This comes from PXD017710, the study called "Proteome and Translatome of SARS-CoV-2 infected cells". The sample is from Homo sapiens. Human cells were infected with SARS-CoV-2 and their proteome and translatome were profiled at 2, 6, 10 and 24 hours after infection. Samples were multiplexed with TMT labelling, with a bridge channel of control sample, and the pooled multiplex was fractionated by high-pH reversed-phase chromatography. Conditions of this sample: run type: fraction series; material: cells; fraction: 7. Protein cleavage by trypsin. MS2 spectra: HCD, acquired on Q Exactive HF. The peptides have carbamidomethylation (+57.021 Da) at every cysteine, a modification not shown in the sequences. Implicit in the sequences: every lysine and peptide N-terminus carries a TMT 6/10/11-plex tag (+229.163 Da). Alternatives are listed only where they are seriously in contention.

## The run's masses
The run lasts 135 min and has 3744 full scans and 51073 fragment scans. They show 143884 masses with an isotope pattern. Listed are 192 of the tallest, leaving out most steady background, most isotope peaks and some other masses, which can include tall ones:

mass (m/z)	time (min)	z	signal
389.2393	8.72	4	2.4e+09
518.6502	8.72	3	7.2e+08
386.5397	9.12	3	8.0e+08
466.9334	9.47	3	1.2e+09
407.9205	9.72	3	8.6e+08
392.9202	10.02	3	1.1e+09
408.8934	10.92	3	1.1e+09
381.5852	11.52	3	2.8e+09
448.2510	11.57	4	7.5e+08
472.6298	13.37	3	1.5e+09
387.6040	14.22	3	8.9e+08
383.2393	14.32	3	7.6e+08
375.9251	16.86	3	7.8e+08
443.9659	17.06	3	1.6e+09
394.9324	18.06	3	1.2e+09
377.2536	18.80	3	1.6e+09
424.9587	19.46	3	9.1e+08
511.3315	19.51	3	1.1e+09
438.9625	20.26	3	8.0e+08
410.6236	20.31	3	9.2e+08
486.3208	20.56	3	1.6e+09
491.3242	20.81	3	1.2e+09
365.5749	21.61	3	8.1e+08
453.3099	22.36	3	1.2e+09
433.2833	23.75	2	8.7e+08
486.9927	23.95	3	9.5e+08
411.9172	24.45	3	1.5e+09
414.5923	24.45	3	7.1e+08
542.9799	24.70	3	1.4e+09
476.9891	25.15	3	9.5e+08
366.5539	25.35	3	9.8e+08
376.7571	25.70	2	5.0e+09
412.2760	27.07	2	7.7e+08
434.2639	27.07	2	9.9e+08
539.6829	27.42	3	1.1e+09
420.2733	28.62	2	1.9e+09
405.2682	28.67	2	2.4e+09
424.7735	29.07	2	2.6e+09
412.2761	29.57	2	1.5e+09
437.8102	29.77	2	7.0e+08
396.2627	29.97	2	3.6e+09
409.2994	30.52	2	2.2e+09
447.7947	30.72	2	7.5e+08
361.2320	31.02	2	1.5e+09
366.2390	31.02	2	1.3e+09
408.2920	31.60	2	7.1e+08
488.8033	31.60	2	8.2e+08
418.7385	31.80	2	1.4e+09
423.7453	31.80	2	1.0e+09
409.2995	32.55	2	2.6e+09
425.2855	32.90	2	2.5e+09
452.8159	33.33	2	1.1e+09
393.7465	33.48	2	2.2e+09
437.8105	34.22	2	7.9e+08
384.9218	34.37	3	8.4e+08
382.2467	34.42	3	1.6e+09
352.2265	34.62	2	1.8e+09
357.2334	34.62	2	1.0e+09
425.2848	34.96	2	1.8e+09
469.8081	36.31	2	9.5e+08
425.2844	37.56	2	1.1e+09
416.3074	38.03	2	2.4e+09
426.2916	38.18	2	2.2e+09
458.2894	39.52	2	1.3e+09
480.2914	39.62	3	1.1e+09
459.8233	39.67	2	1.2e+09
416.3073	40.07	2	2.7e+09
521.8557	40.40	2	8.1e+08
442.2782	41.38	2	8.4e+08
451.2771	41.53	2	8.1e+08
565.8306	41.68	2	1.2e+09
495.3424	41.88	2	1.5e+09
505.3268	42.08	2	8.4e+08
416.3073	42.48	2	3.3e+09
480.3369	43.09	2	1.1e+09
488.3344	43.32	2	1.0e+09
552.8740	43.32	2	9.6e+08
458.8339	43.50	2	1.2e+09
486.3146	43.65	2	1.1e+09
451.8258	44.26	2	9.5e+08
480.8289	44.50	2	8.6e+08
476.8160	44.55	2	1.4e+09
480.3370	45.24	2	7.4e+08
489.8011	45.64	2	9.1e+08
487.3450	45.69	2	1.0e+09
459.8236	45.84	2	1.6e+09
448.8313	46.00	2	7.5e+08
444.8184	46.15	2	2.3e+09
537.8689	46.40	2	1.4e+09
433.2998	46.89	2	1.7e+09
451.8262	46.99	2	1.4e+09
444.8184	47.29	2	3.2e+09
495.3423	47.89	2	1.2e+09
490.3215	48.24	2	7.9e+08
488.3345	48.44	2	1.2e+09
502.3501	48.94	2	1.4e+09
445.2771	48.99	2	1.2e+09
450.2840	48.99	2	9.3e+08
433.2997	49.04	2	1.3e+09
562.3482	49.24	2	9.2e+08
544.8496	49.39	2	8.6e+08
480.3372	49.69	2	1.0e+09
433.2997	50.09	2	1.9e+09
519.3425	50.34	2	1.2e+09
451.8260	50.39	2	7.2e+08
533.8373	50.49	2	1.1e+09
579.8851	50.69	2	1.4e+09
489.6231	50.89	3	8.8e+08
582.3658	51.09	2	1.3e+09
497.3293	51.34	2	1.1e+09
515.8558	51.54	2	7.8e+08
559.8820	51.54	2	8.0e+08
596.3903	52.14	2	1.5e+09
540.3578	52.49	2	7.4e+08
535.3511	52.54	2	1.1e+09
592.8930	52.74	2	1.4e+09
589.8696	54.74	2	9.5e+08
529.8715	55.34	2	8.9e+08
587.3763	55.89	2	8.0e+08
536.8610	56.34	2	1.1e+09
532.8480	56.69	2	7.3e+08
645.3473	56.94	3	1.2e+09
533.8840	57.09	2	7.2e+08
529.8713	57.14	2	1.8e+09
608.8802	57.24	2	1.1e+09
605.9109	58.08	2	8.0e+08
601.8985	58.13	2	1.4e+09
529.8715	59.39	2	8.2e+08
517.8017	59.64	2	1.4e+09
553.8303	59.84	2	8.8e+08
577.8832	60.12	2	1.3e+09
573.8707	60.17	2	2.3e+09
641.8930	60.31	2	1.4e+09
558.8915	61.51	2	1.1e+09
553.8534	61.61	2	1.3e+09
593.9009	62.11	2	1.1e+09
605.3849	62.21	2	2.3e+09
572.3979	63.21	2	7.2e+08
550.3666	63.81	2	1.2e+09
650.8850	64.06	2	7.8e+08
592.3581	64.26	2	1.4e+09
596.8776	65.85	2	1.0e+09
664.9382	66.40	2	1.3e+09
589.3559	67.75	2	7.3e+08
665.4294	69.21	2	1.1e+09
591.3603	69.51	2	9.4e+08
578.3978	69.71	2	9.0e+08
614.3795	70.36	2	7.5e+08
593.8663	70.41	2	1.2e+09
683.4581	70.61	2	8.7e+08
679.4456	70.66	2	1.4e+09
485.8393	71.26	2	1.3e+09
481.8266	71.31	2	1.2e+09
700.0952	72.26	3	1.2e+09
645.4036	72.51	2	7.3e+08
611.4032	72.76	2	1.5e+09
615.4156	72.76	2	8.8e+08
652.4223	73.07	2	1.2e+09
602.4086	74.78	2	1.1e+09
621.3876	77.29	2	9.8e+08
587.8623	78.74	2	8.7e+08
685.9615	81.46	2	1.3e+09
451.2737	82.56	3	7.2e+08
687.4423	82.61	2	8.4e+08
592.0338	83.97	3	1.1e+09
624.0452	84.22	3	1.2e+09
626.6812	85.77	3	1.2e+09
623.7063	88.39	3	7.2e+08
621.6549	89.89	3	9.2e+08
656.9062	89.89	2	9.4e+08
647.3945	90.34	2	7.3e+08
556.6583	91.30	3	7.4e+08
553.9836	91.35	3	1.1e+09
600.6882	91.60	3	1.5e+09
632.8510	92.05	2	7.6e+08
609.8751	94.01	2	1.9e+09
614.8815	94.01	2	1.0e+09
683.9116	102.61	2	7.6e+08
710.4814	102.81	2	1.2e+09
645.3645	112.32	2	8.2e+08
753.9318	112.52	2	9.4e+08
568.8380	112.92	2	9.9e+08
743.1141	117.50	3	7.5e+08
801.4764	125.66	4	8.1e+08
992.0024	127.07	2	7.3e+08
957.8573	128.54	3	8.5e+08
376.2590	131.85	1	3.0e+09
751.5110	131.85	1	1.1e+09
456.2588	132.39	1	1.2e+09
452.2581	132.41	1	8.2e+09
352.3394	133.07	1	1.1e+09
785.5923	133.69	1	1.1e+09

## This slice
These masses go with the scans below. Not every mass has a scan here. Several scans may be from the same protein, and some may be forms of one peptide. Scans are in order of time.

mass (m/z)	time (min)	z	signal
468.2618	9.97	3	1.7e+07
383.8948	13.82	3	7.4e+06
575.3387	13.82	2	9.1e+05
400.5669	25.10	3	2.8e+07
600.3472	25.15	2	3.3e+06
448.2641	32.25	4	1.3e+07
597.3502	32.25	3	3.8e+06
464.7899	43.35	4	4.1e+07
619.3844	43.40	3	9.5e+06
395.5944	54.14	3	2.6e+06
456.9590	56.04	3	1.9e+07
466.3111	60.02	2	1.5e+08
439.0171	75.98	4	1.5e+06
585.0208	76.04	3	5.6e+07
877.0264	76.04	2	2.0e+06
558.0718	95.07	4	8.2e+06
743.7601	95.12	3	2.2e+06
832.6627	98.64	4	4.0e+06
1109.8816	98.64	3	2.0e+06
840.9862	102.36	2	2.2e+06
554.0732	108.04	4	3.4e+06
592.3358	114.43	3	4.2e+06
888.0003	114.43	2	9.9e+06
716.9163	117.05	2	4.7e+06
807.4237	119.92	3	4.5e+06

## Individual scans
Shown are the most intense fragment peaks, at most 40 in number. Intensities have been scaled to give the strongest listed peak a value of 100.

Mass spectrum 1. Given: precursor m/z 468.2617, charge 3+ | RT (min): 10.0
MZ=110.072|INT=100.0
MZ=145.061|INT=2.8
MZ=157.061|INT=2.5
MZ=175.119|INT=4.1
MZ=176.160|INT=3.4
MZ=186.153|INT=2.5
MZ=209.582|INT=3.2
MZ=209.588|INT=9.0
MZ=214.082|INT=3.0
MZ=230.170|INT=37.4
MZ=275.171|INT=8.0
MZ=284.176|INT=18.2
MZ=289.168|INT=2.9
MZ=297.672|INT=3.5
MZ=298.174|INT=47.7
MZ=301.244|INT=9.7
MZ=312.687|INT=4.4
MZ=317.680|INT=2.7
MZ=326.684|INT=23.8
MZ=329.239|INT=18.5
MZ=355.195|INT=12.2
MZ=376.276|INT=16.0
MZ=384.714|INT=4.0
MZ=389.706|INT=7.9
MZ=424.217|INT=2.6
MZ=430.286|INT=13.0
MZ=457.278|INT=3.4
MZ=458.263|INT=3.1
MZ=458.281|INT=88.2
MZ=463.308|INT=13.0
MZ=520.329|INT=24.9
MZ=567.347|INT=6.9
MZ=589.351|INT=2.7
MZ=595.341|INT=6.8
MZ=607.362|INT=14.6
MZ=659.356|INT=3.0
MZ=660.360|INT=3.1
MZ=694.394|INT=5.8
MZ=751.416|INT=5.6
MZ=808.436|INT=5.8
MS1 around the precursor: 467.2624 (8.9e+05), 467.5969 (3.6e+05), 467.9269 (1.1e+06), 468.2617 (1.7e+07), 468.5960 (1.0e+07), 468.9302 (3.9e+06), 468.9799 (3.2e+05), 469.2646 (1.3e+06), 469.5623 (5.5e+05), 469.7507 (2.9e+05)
Interpretation: VEHGGSSGSK (near certain)
Peak annotations: H immonium (110.072), internal GS (145.061), tag ion (230.170), b3-H2O++ (289.168), b3++ (298.174), a1 (301.244), b4-H2O++ (317.680), b4++ (326.684), b1 (329.239), b5++ (355.195), y1 (376.276), b6-H2O++ (389.706), a2 (430.286), b2 (458.281), y2 (463.308), y3 (520.329), a3 (567.347), y4-H2O (589.351), b3 (595.341), y4 (607.362), y5 (694.394), y6 (751.416), y7 (808.436)

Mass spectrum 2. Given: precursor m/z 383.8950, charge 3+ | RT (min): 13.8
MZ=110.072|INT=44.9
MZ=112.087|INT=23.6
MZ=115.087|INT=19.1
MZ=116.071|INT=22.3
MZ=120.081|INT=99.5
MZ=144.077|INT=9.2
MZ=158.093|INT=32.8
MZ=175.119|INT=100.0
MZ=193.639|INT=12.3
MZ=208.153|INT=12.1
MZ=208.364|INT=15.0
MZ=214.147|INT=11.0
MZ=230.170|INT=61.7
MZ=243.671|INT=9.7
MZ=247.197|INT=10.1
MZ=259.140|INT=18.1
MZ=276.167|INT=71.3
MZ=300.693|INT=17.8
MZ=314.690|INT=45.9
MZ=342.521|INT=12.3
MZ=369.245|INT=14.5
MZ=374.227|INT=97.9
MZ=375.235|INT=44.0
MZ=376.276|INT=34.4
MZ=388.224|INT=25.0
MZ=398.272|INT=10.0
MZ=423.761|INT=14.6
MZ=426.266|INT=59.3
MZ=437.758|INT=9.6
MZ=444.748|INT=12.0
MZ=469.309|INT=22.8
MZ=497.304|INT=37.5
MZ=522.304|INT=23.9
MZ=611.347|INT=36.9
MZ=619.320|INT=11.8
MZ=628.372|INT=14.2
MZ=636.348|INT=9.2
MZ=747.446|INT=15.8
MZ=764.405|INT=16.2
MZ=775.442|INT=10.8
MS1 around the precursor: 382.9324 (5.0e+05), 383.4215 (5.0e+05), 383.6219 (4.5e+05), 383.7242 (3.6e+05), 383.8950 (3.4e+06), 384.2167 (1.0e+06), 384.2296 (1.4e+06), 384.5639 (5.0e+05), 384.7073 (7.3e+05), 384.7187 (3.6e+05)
Interpretation: RGANFVTR (near certain)
Peak annotations: R-NH3 immonium (112.087), F immonium (120.081), y1-NH3 (158.093), y1 (175.119), b1++ (193.639), tag ion (230.170), y2-NH3 (259.140), y2 (276.167), b4++ (314.690), y3 (375.235), b5++ (388.224), b2-NH3 (426.266), b6++ (437.758), b3-NH3 (497.304), y4 (522.304), b4-NH3 (611.347), y5-NH3 (619.320), b4 (628.372), y5 (636.348), a5 (747.446), y7 (764.405), b5 (775.442)

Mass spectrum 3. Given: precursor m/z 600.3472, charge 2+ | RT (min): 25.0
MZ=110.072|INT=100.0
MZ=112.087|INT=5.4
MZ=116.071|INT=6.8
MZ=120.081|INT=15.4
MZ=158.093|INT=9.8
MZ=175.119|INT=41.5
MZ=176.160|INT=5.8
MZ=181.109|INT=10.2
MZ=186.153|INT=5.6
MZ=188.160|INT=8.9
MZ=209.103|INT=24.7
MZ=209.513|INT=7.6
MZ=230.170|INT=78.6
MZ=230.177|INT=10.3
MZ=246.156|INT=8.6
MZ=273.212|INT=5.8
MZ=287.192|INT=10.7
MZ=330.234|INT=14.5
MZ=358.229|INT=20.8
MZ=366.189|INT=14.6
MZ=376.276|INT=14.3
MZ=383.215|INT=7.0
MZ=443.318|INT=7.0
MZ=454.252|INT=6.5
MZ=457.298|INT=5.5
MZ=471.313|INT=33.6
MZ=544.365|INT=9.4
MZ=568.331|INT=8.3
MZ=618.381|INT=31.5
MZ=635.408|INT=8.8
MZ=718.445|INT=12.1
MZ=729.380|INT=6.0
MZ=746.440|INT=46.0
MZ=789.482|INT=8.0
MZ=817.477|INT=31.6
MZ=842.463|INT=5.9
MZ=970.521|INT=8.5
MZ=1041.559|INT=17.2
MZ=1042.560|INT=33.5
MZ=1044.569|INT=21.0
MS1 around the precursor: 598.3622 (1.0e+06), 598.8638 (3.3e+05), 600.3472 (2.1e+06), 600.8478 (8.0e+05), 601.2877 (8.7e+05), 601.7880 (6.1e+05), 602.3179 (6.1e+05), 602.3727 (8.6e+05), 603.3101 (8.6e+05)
Interpretation: GALFQAHAR (near certain)
Peak annotations: H immonium (110.072), R-NH3 immonium (112.087), F immonium (120.081), y1-NH3 (158.093), y1 (175.119), internal AH-CO (181.109), internal AH (209.103), tag ion (230.170), y2 (246.156), b1 (287.192), a2 (330.234), b2 (358.229), y3-NH3 (366.189), y3 (383.215), a3 (443.318), y4 (454.252), b3 (471.313), b4 (618.381), a5 (718.445), y6 (729.380), b5 (746.440), a6 (789.482), b6 (817.477), y7 (842.463)

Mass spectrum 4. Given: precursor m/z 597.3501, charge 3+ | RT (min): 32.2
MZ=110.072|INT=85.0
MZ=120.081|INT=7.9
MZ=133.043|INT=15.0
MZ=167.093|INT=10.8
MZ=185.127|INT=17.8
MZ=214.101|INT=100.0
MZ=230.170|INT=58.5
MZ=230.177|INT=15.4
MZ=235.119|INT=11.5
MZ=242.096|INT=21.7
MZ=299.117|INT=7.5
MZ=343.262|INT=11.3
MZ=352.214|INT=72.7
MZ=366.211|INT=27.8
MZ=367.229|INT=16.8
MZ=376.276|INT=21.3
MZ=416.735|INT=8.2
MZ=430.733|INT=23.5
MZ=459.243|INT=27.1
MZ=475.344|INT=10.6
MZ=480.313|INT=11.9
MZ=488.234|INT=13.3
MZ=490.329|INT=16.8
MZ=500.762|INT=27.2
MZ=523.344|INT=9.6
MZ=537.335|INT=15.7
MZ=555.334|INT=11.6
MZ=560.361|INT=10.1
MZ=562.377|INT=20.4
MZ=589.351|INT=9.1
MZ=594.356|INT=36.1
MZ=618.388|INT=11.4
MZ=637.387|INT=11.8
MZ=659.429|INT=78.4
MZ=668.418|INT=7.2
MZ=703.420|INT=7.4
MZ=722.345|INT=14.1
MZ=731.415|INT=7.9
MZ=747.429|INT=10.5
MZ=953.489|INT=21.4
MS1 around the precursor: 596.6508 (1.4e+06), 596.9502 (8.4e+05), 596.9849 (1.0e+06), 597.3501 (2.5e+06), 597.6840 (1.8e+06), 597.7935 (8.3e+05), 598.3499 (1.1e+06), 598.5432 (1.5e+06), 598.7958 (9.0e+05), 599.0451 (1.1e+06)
Interpretation: HLGGHEGTIPSKV (near certain)
Peak annotations: H immonium (110.072), tag ion (230.170), b5++ (366.211), b1 (367.229), b6++ (430.733), b7++ (459.243), y2 (475.344), b2 (480.313), b8-H2O++ (500.762), b3 (537.335), y3 (562.377), b4 (594.356), y4 (659.429), a5 (703.420), b5 (731.415)

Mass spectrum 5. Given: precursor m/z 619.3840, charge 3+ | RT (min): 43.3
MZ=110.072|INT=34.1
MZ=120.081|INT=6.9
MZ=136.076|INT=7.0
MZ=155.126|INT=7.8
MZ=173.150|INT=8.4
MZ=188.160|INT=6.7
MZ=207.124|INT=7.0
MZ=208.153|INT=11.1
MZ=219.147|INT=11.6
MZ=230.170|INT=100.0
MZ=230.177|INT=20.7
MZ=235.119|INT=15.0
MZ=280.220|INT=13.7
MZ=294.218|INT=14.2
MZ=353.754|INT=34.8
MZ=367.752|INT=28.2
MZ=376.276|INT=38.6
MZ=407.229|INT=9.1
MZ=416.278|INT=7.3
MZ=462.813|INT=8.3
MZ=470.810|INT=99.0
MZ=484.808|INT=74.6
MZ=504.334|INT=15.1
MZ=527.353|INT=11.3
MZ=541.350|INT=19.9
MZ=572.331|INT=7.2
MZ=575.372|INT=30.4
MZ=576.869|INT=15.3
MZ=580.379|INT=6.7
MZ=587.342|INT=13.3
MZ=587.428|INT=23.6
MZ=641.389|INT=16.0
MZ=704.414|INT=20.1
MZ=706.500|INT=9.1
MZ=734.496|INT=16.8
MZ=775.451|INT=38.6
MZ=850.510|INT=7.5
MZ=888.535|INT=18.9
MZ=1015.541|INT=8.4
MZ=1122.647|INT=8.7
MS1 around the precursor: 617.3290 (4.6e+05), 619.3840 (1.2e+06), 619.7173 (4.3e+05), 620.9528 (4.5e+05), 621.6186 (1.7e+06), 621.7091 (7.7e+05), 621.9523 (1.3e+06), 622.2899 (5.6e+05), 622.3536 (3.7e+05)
Interpretation: KFPHLAEAQK (near certain)
Peak annotations: H immonium (110.072), F immonium (120.081), internal PH-CO (207.124), tag ion (230.170), internal PH (235.119), b1++ (294.218), b2++ (367.752), y1 (376.276), b3++ (416.278), b4++ (484.808), y2 (504.334), b5++ (541.350), y3 (575.372), b6++ (576.869), b1 (587.428), b7++ (641.389), y4 (704.414), a2 (706.500), b2 (734.496), y5 (775.451), y6 (888.535), y8 (1122.647)

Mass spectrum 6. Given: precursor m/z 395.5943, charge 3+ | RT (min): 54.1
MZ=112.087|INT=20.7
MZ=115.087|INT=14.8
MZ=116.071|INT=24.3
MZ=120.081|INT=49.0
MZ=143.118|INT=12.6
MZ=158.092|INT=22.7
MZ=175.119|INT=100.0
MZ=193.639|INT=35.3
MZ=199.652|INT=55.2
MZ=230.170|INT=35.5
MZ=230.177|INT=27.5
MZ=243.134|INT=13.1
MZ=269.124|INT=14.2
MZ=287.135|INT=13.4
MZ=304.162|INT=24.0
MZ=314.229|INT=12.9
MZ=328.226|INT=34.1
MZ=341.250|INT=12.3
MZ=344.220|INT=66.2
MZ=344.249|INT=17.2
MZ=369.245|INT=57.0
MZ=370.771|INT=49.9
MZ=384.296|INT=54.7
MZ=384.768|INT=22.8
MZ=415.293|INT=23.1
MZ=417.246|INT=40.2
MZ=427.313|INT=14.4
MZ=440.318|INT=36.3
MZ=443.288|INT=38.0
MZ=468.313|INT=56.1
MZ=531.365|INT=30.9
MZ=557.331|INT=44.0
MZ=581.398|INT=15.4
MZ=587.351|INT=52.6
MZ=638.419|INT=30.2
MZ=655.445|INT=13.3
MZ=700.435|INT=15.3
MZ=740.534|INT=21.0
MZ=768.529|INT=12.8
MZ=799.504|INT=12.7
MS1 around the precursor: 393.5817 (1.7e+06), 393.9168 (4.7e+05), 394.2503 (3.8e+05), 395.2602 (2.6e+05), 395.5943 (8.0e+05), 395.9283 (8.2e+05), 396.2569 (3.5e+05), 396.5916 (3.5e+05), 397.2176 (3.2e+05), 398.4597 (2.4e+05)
Interpretation: RVLGLLER (near certain)
Peak annotations: R-NH3 immonium (112.087), y1-NH3 (158.092), y1 (175.119), b1++ (193.639), tag ion (230.170), internal LE (243.134), y2-NH3 (287.135), y2 (304.162), b4++ (328.226), b5++ (384.768), y3 (417.246), b2-NH3 (468.313), b3-NH3 (581.398), y5 (587.351), b4-NH3 (638.419), b4 (655.445), y6 (700.435), a5 (740.534), b5 (768.529), y7 (799.504)

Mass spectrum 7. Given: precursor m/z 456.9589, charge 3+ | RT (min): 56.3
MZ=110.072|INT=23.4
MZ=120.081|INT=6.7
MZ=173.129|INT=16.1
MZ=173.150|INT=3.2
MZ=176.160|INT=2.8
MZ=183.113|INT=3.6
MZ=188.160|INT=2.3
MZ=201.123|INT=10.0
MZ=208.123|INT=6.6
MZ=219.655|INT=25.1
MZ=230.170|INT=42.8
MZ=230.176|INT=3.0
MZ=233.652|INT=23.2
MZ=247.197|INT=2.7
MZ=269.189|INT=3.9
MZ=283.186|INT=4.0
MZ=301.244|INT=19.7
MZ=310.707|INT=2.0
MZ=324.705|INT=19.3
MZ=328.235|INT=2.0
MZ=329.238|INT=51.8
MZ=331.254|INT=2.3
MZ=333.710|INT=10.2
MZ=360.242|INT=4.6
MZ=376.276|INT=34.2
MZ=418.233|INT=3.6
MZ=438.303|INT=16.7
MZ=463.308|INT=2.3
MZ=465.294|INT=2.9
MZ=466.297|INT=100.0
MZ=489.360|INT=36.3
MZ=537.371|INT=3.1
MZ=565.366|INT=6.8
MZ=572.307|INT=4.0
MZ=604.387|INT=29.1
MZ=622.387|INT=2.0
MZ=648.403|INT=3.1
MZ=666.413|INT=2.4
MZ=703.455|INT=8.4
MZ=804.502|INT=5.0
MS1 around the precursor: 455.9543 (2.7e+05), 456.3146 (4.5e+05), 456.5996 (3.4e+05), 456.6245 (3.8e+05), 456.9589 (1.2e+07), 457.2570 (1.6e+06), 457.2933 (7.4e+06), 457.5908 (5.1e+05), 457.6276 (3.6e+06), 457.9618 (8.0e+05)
Interpretation: VHVTVDLK (near certain)
Peak annotations: H immonium (110.072), internal VT-CO (173.129), internal VT-H2O (183.113), internal VT (201.123), tag ion (230.170), b2++ (233.652), b3++ (283.186), a1 (301.244), b4-H2O++ (324.705), b1 (329.238), b4++ (333.710), y1 (376.276), a2 (438.303), b2 (466.297), y2 (489.360), a3 (537.371), b3 (565.366), y3 (604.387), b4-H2O (648.403), b4 (666.413), y4 (703.455), y5 (804.502)

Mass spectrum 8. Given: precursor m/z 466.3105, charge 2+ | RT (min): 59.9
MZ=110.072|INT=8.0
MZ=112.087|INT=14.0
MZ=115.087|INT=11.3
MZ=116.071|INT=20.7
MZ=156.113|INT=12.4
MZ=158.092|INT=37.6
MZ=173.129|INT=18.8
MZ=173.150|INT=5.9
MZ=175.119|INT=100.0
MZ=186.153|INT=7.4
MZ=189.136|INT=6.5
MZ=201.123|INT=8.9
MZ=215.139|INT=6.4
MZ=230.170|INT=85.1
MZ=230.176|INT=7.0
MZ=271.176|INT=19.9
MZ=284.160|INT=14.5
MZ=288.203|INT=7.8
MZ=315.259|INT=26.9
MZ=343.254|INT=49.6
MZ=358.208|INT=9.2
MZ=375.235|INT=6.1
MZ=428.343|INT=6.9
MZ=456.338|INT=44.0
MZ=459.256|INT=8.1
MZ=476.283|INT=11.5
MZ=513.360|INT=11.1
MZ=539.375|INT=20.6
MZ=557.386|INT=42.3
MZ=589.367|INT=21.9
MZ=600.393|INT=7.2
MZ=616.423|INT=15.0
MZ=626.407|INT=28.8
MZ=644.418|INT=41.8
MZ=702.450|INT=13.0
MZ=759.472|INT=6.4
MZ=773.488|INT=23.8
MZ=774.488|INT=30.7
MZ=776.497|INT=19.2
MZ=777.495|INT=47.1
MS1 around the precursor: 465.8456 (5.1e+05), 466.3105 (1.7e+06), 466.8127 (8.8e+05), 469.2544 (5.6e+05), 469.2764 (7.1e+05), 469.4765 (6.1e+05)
Interpretation: not identified

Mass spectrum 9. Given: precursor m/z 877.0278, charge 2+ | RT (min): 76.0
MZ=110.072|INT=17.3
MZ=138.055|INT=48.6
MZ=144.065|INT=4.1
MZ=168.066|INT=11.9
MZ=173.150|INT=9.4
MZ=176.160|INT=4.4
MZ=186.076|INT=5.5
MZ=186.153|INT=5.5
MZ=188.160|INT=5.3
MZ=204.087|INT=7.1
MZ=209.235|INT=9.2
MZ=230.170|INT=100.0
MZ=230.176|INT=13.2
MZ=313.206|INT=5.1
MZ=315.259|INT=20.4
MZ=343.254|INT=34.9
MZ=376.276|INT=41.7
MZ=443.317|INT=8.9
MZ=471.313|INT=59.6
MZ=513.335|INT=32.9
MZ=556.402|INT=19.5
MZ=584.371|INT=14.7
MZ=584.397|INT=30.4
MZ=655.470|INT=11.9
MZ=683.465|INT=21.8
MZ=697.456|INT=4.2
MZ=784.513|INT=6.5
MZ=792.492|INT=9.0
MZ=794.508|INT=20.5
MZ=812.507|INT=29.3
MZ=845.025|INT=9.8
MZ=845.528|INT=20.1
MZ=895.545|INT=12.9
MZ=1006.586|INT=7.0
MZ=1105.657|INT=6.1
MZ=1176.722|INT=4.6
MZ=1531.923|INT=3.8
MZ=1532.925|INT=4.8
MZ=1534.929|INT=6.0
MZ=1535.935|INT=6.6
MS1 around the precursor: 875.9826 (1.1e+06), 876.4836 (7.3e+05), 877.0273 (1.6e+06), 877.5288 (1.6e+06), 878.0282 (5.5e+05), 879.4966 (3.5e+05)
Interpretation: LQIVEM[Oxidation]PLAHK (near certain)
Peak annotations: H immonium (110.072), tag ion (230.170), a1 (315.259), b1 (343.254), y1 (376.276), a2 (443.317), b2 (471.313), y2 (513.335), a3 (556.402), y3 (584.371), b3 (584.397), a4 (655.470), b4 (683.465), y4 (697.456), a5 (784.513), y5 (794.508), b5 (812.507), precursor-CH4SO++ (845.025), b6-CH4SO (895.545), y7-CH4SO (1006.586), y8-CH4SO (1105.657), b9-CH4SO (1176.722)

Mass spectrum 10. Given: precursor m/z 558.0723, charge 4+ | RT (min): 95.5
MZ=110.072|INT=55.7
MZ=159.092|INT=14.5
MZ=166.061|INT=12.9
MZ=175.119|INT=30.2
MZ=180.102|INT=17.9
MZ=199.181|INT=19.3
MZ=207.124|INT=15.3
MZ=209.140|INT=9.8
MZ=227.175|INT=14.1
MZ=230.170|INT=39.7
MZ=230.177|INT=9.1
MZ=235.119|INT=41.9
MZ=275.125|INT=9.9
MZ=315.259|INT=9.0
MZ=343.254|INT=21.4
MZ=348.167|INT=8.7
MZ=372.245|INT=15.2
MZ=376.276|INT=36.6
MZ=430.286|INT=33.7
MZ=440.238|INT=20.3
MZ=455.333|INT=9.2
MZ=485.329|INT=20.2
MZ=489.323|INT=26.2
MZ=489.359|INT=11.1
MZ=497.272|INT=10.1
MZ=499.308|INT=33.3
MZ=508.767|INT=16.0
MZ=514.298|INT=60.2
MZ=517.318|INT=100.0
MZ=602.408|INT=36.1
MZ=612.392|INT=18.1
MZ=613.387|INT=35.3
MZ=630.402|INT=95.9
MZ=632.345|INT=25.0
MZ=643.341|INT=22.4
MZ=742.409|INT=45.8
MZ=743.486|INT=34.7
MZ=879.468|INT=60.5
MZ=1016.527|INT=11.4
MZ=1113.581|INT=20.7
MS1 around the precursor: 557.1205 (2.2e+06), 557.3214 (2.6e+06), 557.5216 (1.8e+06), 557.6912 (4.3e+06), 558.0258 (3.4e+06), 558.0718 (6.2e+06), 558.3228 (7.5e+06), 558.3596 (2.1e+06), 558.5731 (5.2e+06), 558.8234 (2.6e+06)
Interpretation: LSSLIILM[Oxidation]PHHVEPLER (near certain)
Peak annotations: H immonium (110.072), y1 (175.119), internal LI-CO (199.181), internal PH-CO (207.124), internal LI (227.175), tag ion (230.170), internal PH (235.119), internal HH (275.125), a1 (315.259), b1 (343.254), b2 (430.286), y7++ (440.238), a3 (489.323), y4-NH3 (497.272), b3-H2O (499.308), y8++ (508.767), y4 (514.298), b3 (517.318), a4 (602.408), b4-H2O (612.392), b4 (630.402), y5 (643.341), y6 (742.409), b5 (743.486), y7 (879.468), y8 (1016.527), y9 (1113.581)

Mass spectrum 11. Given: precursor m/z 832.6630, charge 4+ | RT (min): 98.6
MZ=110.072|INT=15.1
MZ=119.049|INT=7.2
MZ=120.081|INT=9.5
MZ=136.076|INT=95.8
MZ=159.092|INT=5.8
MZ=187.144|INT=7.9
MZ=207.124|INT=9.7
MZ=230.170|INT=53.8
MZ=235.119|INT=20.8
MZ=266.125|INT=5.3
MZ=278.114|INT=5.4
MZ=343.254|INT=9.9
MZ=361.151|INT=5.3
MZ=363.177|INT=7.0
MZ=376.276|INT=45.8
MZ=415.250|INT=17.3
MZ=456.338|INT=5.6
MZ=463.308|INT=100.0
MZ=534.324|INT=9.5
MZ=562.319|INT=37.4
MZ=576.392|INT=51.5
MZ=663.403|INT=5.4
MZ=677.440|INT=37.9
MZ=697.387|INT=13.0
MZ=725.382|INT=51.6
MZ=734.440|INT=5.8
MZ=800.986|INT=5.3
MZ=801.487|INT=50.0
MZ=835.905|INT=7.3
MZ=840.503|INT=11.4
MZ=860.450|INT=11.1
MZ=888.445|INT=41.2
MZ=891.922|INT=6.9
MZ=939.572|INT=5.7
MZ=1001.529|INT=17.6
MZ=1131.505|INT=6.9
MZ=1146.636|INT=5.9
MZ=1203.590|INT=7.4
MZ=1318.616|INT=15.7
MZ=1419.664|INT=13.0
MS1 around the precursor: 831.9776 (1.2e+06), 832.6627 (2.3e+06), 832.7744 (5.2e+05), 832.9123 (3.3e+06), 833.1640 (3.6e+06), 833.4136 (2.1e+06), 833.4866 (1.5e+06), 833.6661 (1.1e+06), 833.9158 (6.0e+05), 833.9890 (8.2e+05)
Interpretation: GQFYYISDDTPHQSYDNLNYTLSK (near certain)
Peak annotations: H immonium (110.072), F immonium (120.081), Y immonium (136.076), internal PH-CO (207.124), tag ion (230.170), internal PH (235.119), internal HQ (266.125), internal NY (278.114), internal PHQ (363.177), y1 (376.276), b2 (415.250), y2 (463.308), y7++ (534.324), b3 (562.319), y3 (576.392), y4 (677.440), a4 (697.387), b4 (725.382), y5 (840.503), a5 (860.450), b5 (888.445), b6 (1001.529), b8 (1203.590), b9 (1318.616), b10 (1419.664)

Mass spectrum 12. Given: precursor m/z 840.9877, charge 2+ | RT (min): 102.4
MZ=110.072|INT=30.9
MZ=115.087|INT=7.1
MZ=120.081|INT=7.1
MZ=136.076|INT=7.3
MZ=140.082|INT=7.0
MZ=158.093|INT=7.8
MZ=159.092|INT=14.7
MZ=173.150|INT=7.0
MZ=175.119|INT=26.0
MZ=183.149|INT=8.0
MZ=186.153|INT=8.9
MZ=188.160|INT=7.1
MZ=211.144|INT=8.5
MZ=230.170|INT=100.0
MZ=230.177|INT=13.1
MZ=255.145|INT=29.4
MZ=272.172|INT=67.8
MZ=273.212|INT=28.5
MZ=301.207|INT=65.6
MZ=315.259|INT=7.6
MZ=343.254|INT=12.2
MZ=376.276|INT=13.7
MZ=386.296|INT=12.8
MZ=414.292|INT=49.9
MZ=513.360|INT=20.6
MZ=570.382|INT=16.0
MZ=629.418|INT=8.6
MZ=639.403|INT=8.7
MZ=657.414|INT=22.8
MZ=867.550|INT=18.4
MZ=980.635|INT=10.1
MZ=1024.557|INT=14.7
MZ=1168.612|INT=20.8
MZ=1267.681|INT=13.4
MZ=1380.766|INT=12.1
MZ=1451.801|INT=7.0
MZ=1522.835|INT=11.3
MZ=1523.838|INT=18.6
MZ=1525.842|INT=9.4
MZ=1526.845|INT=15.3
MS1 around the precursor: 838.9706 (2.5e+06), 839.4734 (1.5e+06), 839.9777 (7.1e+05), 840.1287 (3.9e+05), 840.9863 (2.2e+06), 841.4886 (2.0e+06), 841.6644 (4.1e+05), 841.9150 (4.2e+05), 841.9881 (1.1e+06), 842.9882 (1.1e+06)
Interpretation: ALVGSPIIWGGEPR (near certain)
Peak annotations: y1-NH3 (158.093), W immonium (159.092), y1 (175.119), internal PI-CO (183.149), internal PI (211.144), tag ion (230.170), y2-NH3 (255.145), y2 (272.172), a1 (273.212), b1 (301.207), a2 (386.296), b2 (414.292), b3 (513.360), b4 (570.382), a5 (629.418), b5-H2O (639.403), b5 (657.414), b7 (867.550), b8 (980.635), y9 (1024.557), y11 (1168.612), y12 (1267.681), y13 (1380.766)

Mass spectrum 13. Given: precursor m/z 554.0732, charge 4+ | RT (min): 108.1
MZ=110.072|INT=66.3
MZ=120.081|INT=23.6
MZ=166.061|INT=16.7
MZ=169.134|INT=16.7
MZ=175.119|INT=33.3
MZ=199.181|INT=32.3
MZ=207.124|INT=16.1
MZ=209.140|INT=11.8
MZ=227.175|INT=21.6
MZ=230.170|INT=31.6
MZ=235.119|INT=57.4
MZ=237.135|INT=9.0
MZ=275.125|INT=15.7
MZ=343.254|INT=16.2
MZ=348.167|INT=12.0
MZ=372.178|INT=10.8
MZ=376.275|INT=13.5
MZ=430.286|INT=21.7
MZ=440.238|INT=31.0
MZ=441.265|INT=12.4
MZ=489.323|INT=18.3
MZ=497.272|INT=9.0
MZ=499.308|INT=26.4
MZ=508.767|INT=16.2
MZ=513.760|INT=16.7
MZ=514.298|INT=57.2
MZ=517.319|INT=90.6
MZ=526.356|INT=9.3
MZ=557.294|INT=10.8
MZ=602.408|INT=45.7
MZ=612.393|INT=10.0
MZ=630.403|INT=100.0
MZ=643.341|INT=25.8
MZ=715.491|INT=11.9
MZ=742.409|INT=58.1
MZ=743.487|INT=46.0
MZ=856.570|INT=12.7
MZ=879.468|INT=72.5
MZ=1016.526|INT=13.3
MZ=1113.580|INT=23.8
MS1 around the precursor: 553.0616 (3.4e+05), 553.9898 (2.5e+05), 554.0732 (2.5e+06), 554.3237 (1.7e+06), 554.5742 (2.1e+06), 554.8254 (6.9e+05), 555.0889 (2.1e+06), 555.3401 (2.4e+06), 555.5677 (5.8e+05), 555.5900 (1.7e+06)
Relative to scan 10, this peptide measures about 16.00 Da lighter. Shared peaks include scan 10's y4, y5, y6, y7, y7++, y8, y8++ and y9.
Interpretation: LSSLIILMPHHVEPLER (near certain)
Peak annotations: H immonium (110.072), y1 (175.119), internal LI-CO (199.181), internal PH-CO (207.124), internal HV-CO (209.140), internal LI (227.175), tag ion (230.170), internal PH (235.119), internal HV (237.135), internal HH (275.125), b1 (343.254), internal PHH (372.178), b2 (430.286), y7++ (440.238), a3 (489.323), y4-NH3 (497.272), b3-H2O (499.308), y8++ (508.767), y4 (514.298), b3 (517.319), y9++ (557.294), a4 (602.408), b4-H2O (612.393), b4 (630.403), y5 (643.341), a5 (715.491), y6 (742.409), b5 (743.487), b6 (856.570), y7 (879.468), y8 (1016.526), y9 (1113.580)

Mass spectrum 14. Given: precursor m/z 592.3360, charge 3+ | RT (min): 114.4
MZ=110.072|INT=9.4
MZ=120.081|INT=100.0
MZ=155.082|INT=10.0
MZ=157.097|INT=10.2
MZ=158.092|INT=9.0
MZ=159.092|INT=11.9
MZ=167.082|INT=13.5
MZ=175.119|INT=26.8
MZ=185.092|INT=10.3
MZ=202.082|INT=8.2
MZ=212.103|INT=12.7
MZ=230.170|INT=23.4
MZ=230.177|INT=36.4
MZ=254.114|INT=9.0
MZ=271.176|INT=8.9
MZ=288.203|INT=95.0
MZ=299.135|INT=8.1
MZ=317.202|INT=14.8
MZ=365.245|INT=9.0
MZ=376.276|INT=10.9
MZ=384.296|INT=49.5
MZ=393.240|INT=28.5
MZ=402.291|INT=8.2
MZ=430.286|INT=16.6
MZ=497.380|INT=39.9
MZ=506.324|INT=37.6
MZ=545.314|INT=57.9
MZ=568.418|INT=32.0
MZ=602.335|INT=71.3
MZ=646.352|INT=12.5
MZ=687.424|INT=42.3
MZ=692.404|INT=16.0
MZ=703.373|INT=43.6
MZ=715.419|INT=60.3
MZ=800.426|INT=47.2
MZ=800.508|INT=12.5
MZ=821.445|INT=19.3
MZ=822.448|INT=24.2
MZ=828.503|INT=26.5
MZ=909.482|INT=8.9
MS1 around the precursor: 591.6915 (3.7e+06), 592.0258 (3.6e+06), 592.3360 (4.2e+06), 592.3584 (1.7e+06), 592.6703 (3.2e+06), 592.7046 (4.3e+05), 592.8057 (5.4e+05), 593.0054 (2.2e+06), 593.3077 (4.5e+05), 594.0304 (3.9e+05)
Interpretation: SIN[Deamidated]GILFPGGSVDLR (near certain)
Peak annotations: F immonium (120.081), internal PG (155.082), y1-NH3 (158.092), y1 (175.119), internal GGS (202.082), internal PGG (212.103), tag ion (230.170), y2-NH3 (271.176), y2 (288.203), internal PGGS (299.135), b1 (317.202), a2 (402.291), b2 (430.286), b3 (545.314), b4 (602.335), y6 (646.352), a5 (687.424), y7 (703.373), b5 (715.419), y8 (800.426), a6 (800.508), b6 (828.503)

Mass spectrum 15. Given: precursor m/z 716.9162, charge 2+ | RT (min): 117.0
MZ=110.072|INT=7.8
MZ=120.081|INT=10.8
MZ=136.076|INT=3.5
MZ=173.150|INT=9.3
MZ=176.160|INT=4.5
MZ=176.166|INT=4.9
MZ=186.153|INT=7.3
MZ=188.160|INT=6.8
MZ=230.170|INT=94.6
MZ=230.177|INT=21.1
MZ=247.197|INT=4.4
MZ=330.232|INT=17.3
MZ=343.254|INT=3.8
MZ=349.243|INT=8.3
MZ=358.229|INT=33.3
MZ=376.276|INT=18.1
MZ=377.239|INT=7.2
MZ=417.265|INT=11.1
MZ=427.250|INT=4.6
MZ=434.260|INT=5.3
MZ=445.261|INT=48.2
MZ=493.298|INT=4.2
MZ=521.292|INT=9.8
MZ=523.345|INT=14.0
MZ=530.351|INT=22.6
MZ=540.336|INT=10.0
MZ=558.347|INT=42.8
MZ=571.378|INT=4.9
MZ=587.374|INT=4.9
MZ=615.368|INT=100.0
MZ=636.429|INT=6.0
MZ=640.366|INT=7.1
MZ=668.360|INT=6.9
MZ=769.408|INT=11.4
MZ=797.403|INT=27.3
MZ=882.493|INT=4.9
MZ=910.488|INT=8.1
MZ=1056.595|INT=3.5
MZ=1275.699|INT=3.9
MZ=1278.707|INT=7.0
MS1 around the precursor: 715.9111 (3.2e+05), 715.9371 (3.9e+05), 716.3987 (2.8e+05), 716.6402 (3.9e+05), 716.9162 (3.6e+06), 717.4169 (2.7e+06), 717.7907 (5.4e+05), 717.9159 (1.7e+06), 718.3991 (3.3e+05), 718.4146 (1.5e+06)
Interpretation: FGSFEIFK (near certain)
Peak annotations: F immonium (120.081), tag ion (230.170), a1 (349.243), y1 (376.276), b1 (377.239), b2 (434.260), a3 (493.298), b3 (521.292), y2 (523.345), y3 (636.429), a4 (640.366), b4 (668.360), a5 (769.408), b5 (797.403), a6 (882.493), b6 (910.488), y7 (1056.595)

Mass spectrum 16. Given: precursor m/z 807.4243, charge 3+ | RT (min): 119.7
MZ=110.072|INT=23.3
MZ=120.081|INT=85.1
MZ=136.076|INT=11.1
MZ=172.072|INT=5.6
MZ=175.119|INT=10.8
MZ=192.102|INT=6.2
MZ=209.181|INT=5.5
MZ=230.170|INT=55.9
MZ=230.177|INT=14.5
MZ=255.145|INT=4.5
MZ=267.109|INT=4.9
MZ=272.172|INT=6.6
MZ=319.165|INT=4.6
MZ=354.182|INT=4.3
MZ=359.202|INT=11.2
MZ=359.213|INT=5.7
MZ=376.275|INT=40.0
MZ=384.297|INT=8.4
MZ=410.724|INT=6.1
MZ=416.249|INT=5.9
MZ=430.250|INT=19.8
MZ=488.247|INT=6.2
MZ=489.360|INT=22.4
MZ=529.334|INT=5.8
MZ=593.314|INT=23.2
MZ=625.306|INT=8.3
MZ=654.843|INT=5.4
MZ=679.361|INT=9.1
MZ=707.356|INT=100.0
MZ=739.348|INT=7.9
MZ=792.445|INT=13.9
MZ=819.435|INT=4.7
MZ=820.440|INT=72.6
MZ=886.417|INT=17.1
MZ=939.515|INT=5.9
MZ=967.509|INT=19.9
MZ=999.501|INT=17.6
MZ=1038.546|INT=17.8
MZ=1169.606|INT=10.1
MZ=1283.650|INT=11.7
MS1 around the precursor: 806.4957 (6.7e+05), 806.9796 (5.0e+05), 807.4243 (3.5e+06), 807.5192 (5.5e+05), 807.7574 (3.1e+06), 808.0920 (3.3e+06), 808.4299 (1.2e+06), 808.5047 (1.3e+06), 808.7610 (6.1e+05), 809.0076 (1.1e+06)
Interpretation: EAYNLFAVNGILFNHESPR (near certain)
Peak annotations: H immonium (110.072), F immonium (120.081), Y immonium (136.076), internal NG (172.072), y1 (175.119), tag ion (230.170), y2-NH3 (255.145), internal HE (267.109), y2 (272.172), y3 (359.202), b1 (359.213), b2 (430.250), y4 (488.247), b3 (593.314), y5 (625.306), a4 (679.361), b4 (707.356), y6 (739.348), a5 (792.445), b5 (820.440), y7 (886.417), a6 (939.515), b6 (967.509), y8 (999.501), b7 (1038.546), y10 (1169.606), y11 (1283.650)

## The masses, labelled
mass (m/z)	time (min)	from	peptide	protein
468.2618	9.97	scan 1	VEHGGSSGSK	GTF2E2
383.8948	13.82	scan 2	RGANFVTR	GMDS
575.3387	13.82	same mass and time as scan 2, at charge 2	RGANFVTR	GMDS
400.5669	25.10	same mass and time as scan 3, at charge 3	GALFQAHAR	ACOT1 (or a close relative)
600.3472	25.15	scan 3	GALFQAHAR	ACOT1 (or a close relative)
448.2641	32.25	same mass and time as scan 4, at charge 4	HLGGHEGTIPSKV	ACOT1 (or a close relative)
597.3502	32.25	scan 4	HLGGHEGTIPSKV	ACOT1 (or a close relative)
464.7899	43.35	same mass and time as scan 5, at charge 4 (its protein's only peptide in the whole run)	KFPHLAEAQK	MRPL47 (rests on one peptide)
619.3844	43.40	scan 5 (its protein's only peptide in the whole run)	KFPHLAEAQK	MRPL47 (rests on one peptide)
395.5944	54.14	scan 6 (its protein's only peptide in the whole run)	RVLGLLER	EARS2 (rests on one peptide)
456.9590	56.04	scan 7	VHVTVDLK	GMDS
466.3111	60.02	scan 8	unknown	-
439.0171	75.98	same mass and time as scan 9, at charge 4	LQIVEM[Oxidation]PLAHK	SERPINH1
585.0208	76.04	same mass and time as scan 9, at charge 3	LQIVEM[Oxidation]PLAHK	SERPINH1
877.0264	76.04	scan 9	LQIVEM[Oxidation]PLAHK	SERPINH1
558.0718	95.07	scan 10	LSSLIILM[Oxidation]PHHVEPLER	SERPINH1
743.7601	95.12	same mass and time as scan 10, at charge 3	LSSLIILM[Oxidation]PHHVEPLER	SERPINH1
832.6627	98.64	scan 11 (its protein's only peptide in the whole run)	GQFYYISDDTPHQSYDNLNYTLSK	HSD3B1 (rests on one peptide)
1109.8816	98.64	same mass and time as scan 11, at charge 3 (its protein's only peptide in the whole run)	GQFYYISDDTPHQSYDNLNYTLSK	HSD3B1 (rests on one peptide)
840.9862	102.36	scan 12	ALVGSPIIWGGEPR	ACOT1 (or a close relative)
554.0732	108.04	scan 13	LSSLIILMPHHVEPLER	SERPINH1
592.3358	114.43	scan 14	SIN[Deamidated]GILFPGGSVDLR	GGH
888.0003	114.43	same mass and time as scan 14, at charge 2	SIN[Deamidated]GILFPGGSVDLR	GGH
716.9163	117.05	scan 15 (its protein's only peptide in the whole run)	FGSFEIFK	SELENOO (rests on one peptide)
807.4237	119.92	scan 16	EAYNLFAVNGILFNHESPR	GMDS

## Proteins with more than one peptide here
- Scans 2, 7 and 16: 3 peptides of GDP-mannose 4,6 dehydratase (GMDS, O60547). These scans cover residues 195-221 and 315-322 of its 372 residues.
- Scans 3, 4 and 12: 3 peptides of Acyl-coenzyme A thioesterase 1 (ACOT1, Q86TX2). These scans cover residues 43-51, 376-389 and 409-421 of its 421 residues. Each could also come from a close relative.
- Scans 9, 10 and 13: 2 peptides of Serpin H1 (SERPINH1, P50454). These scans cover residues 253-280 of its 418 residues.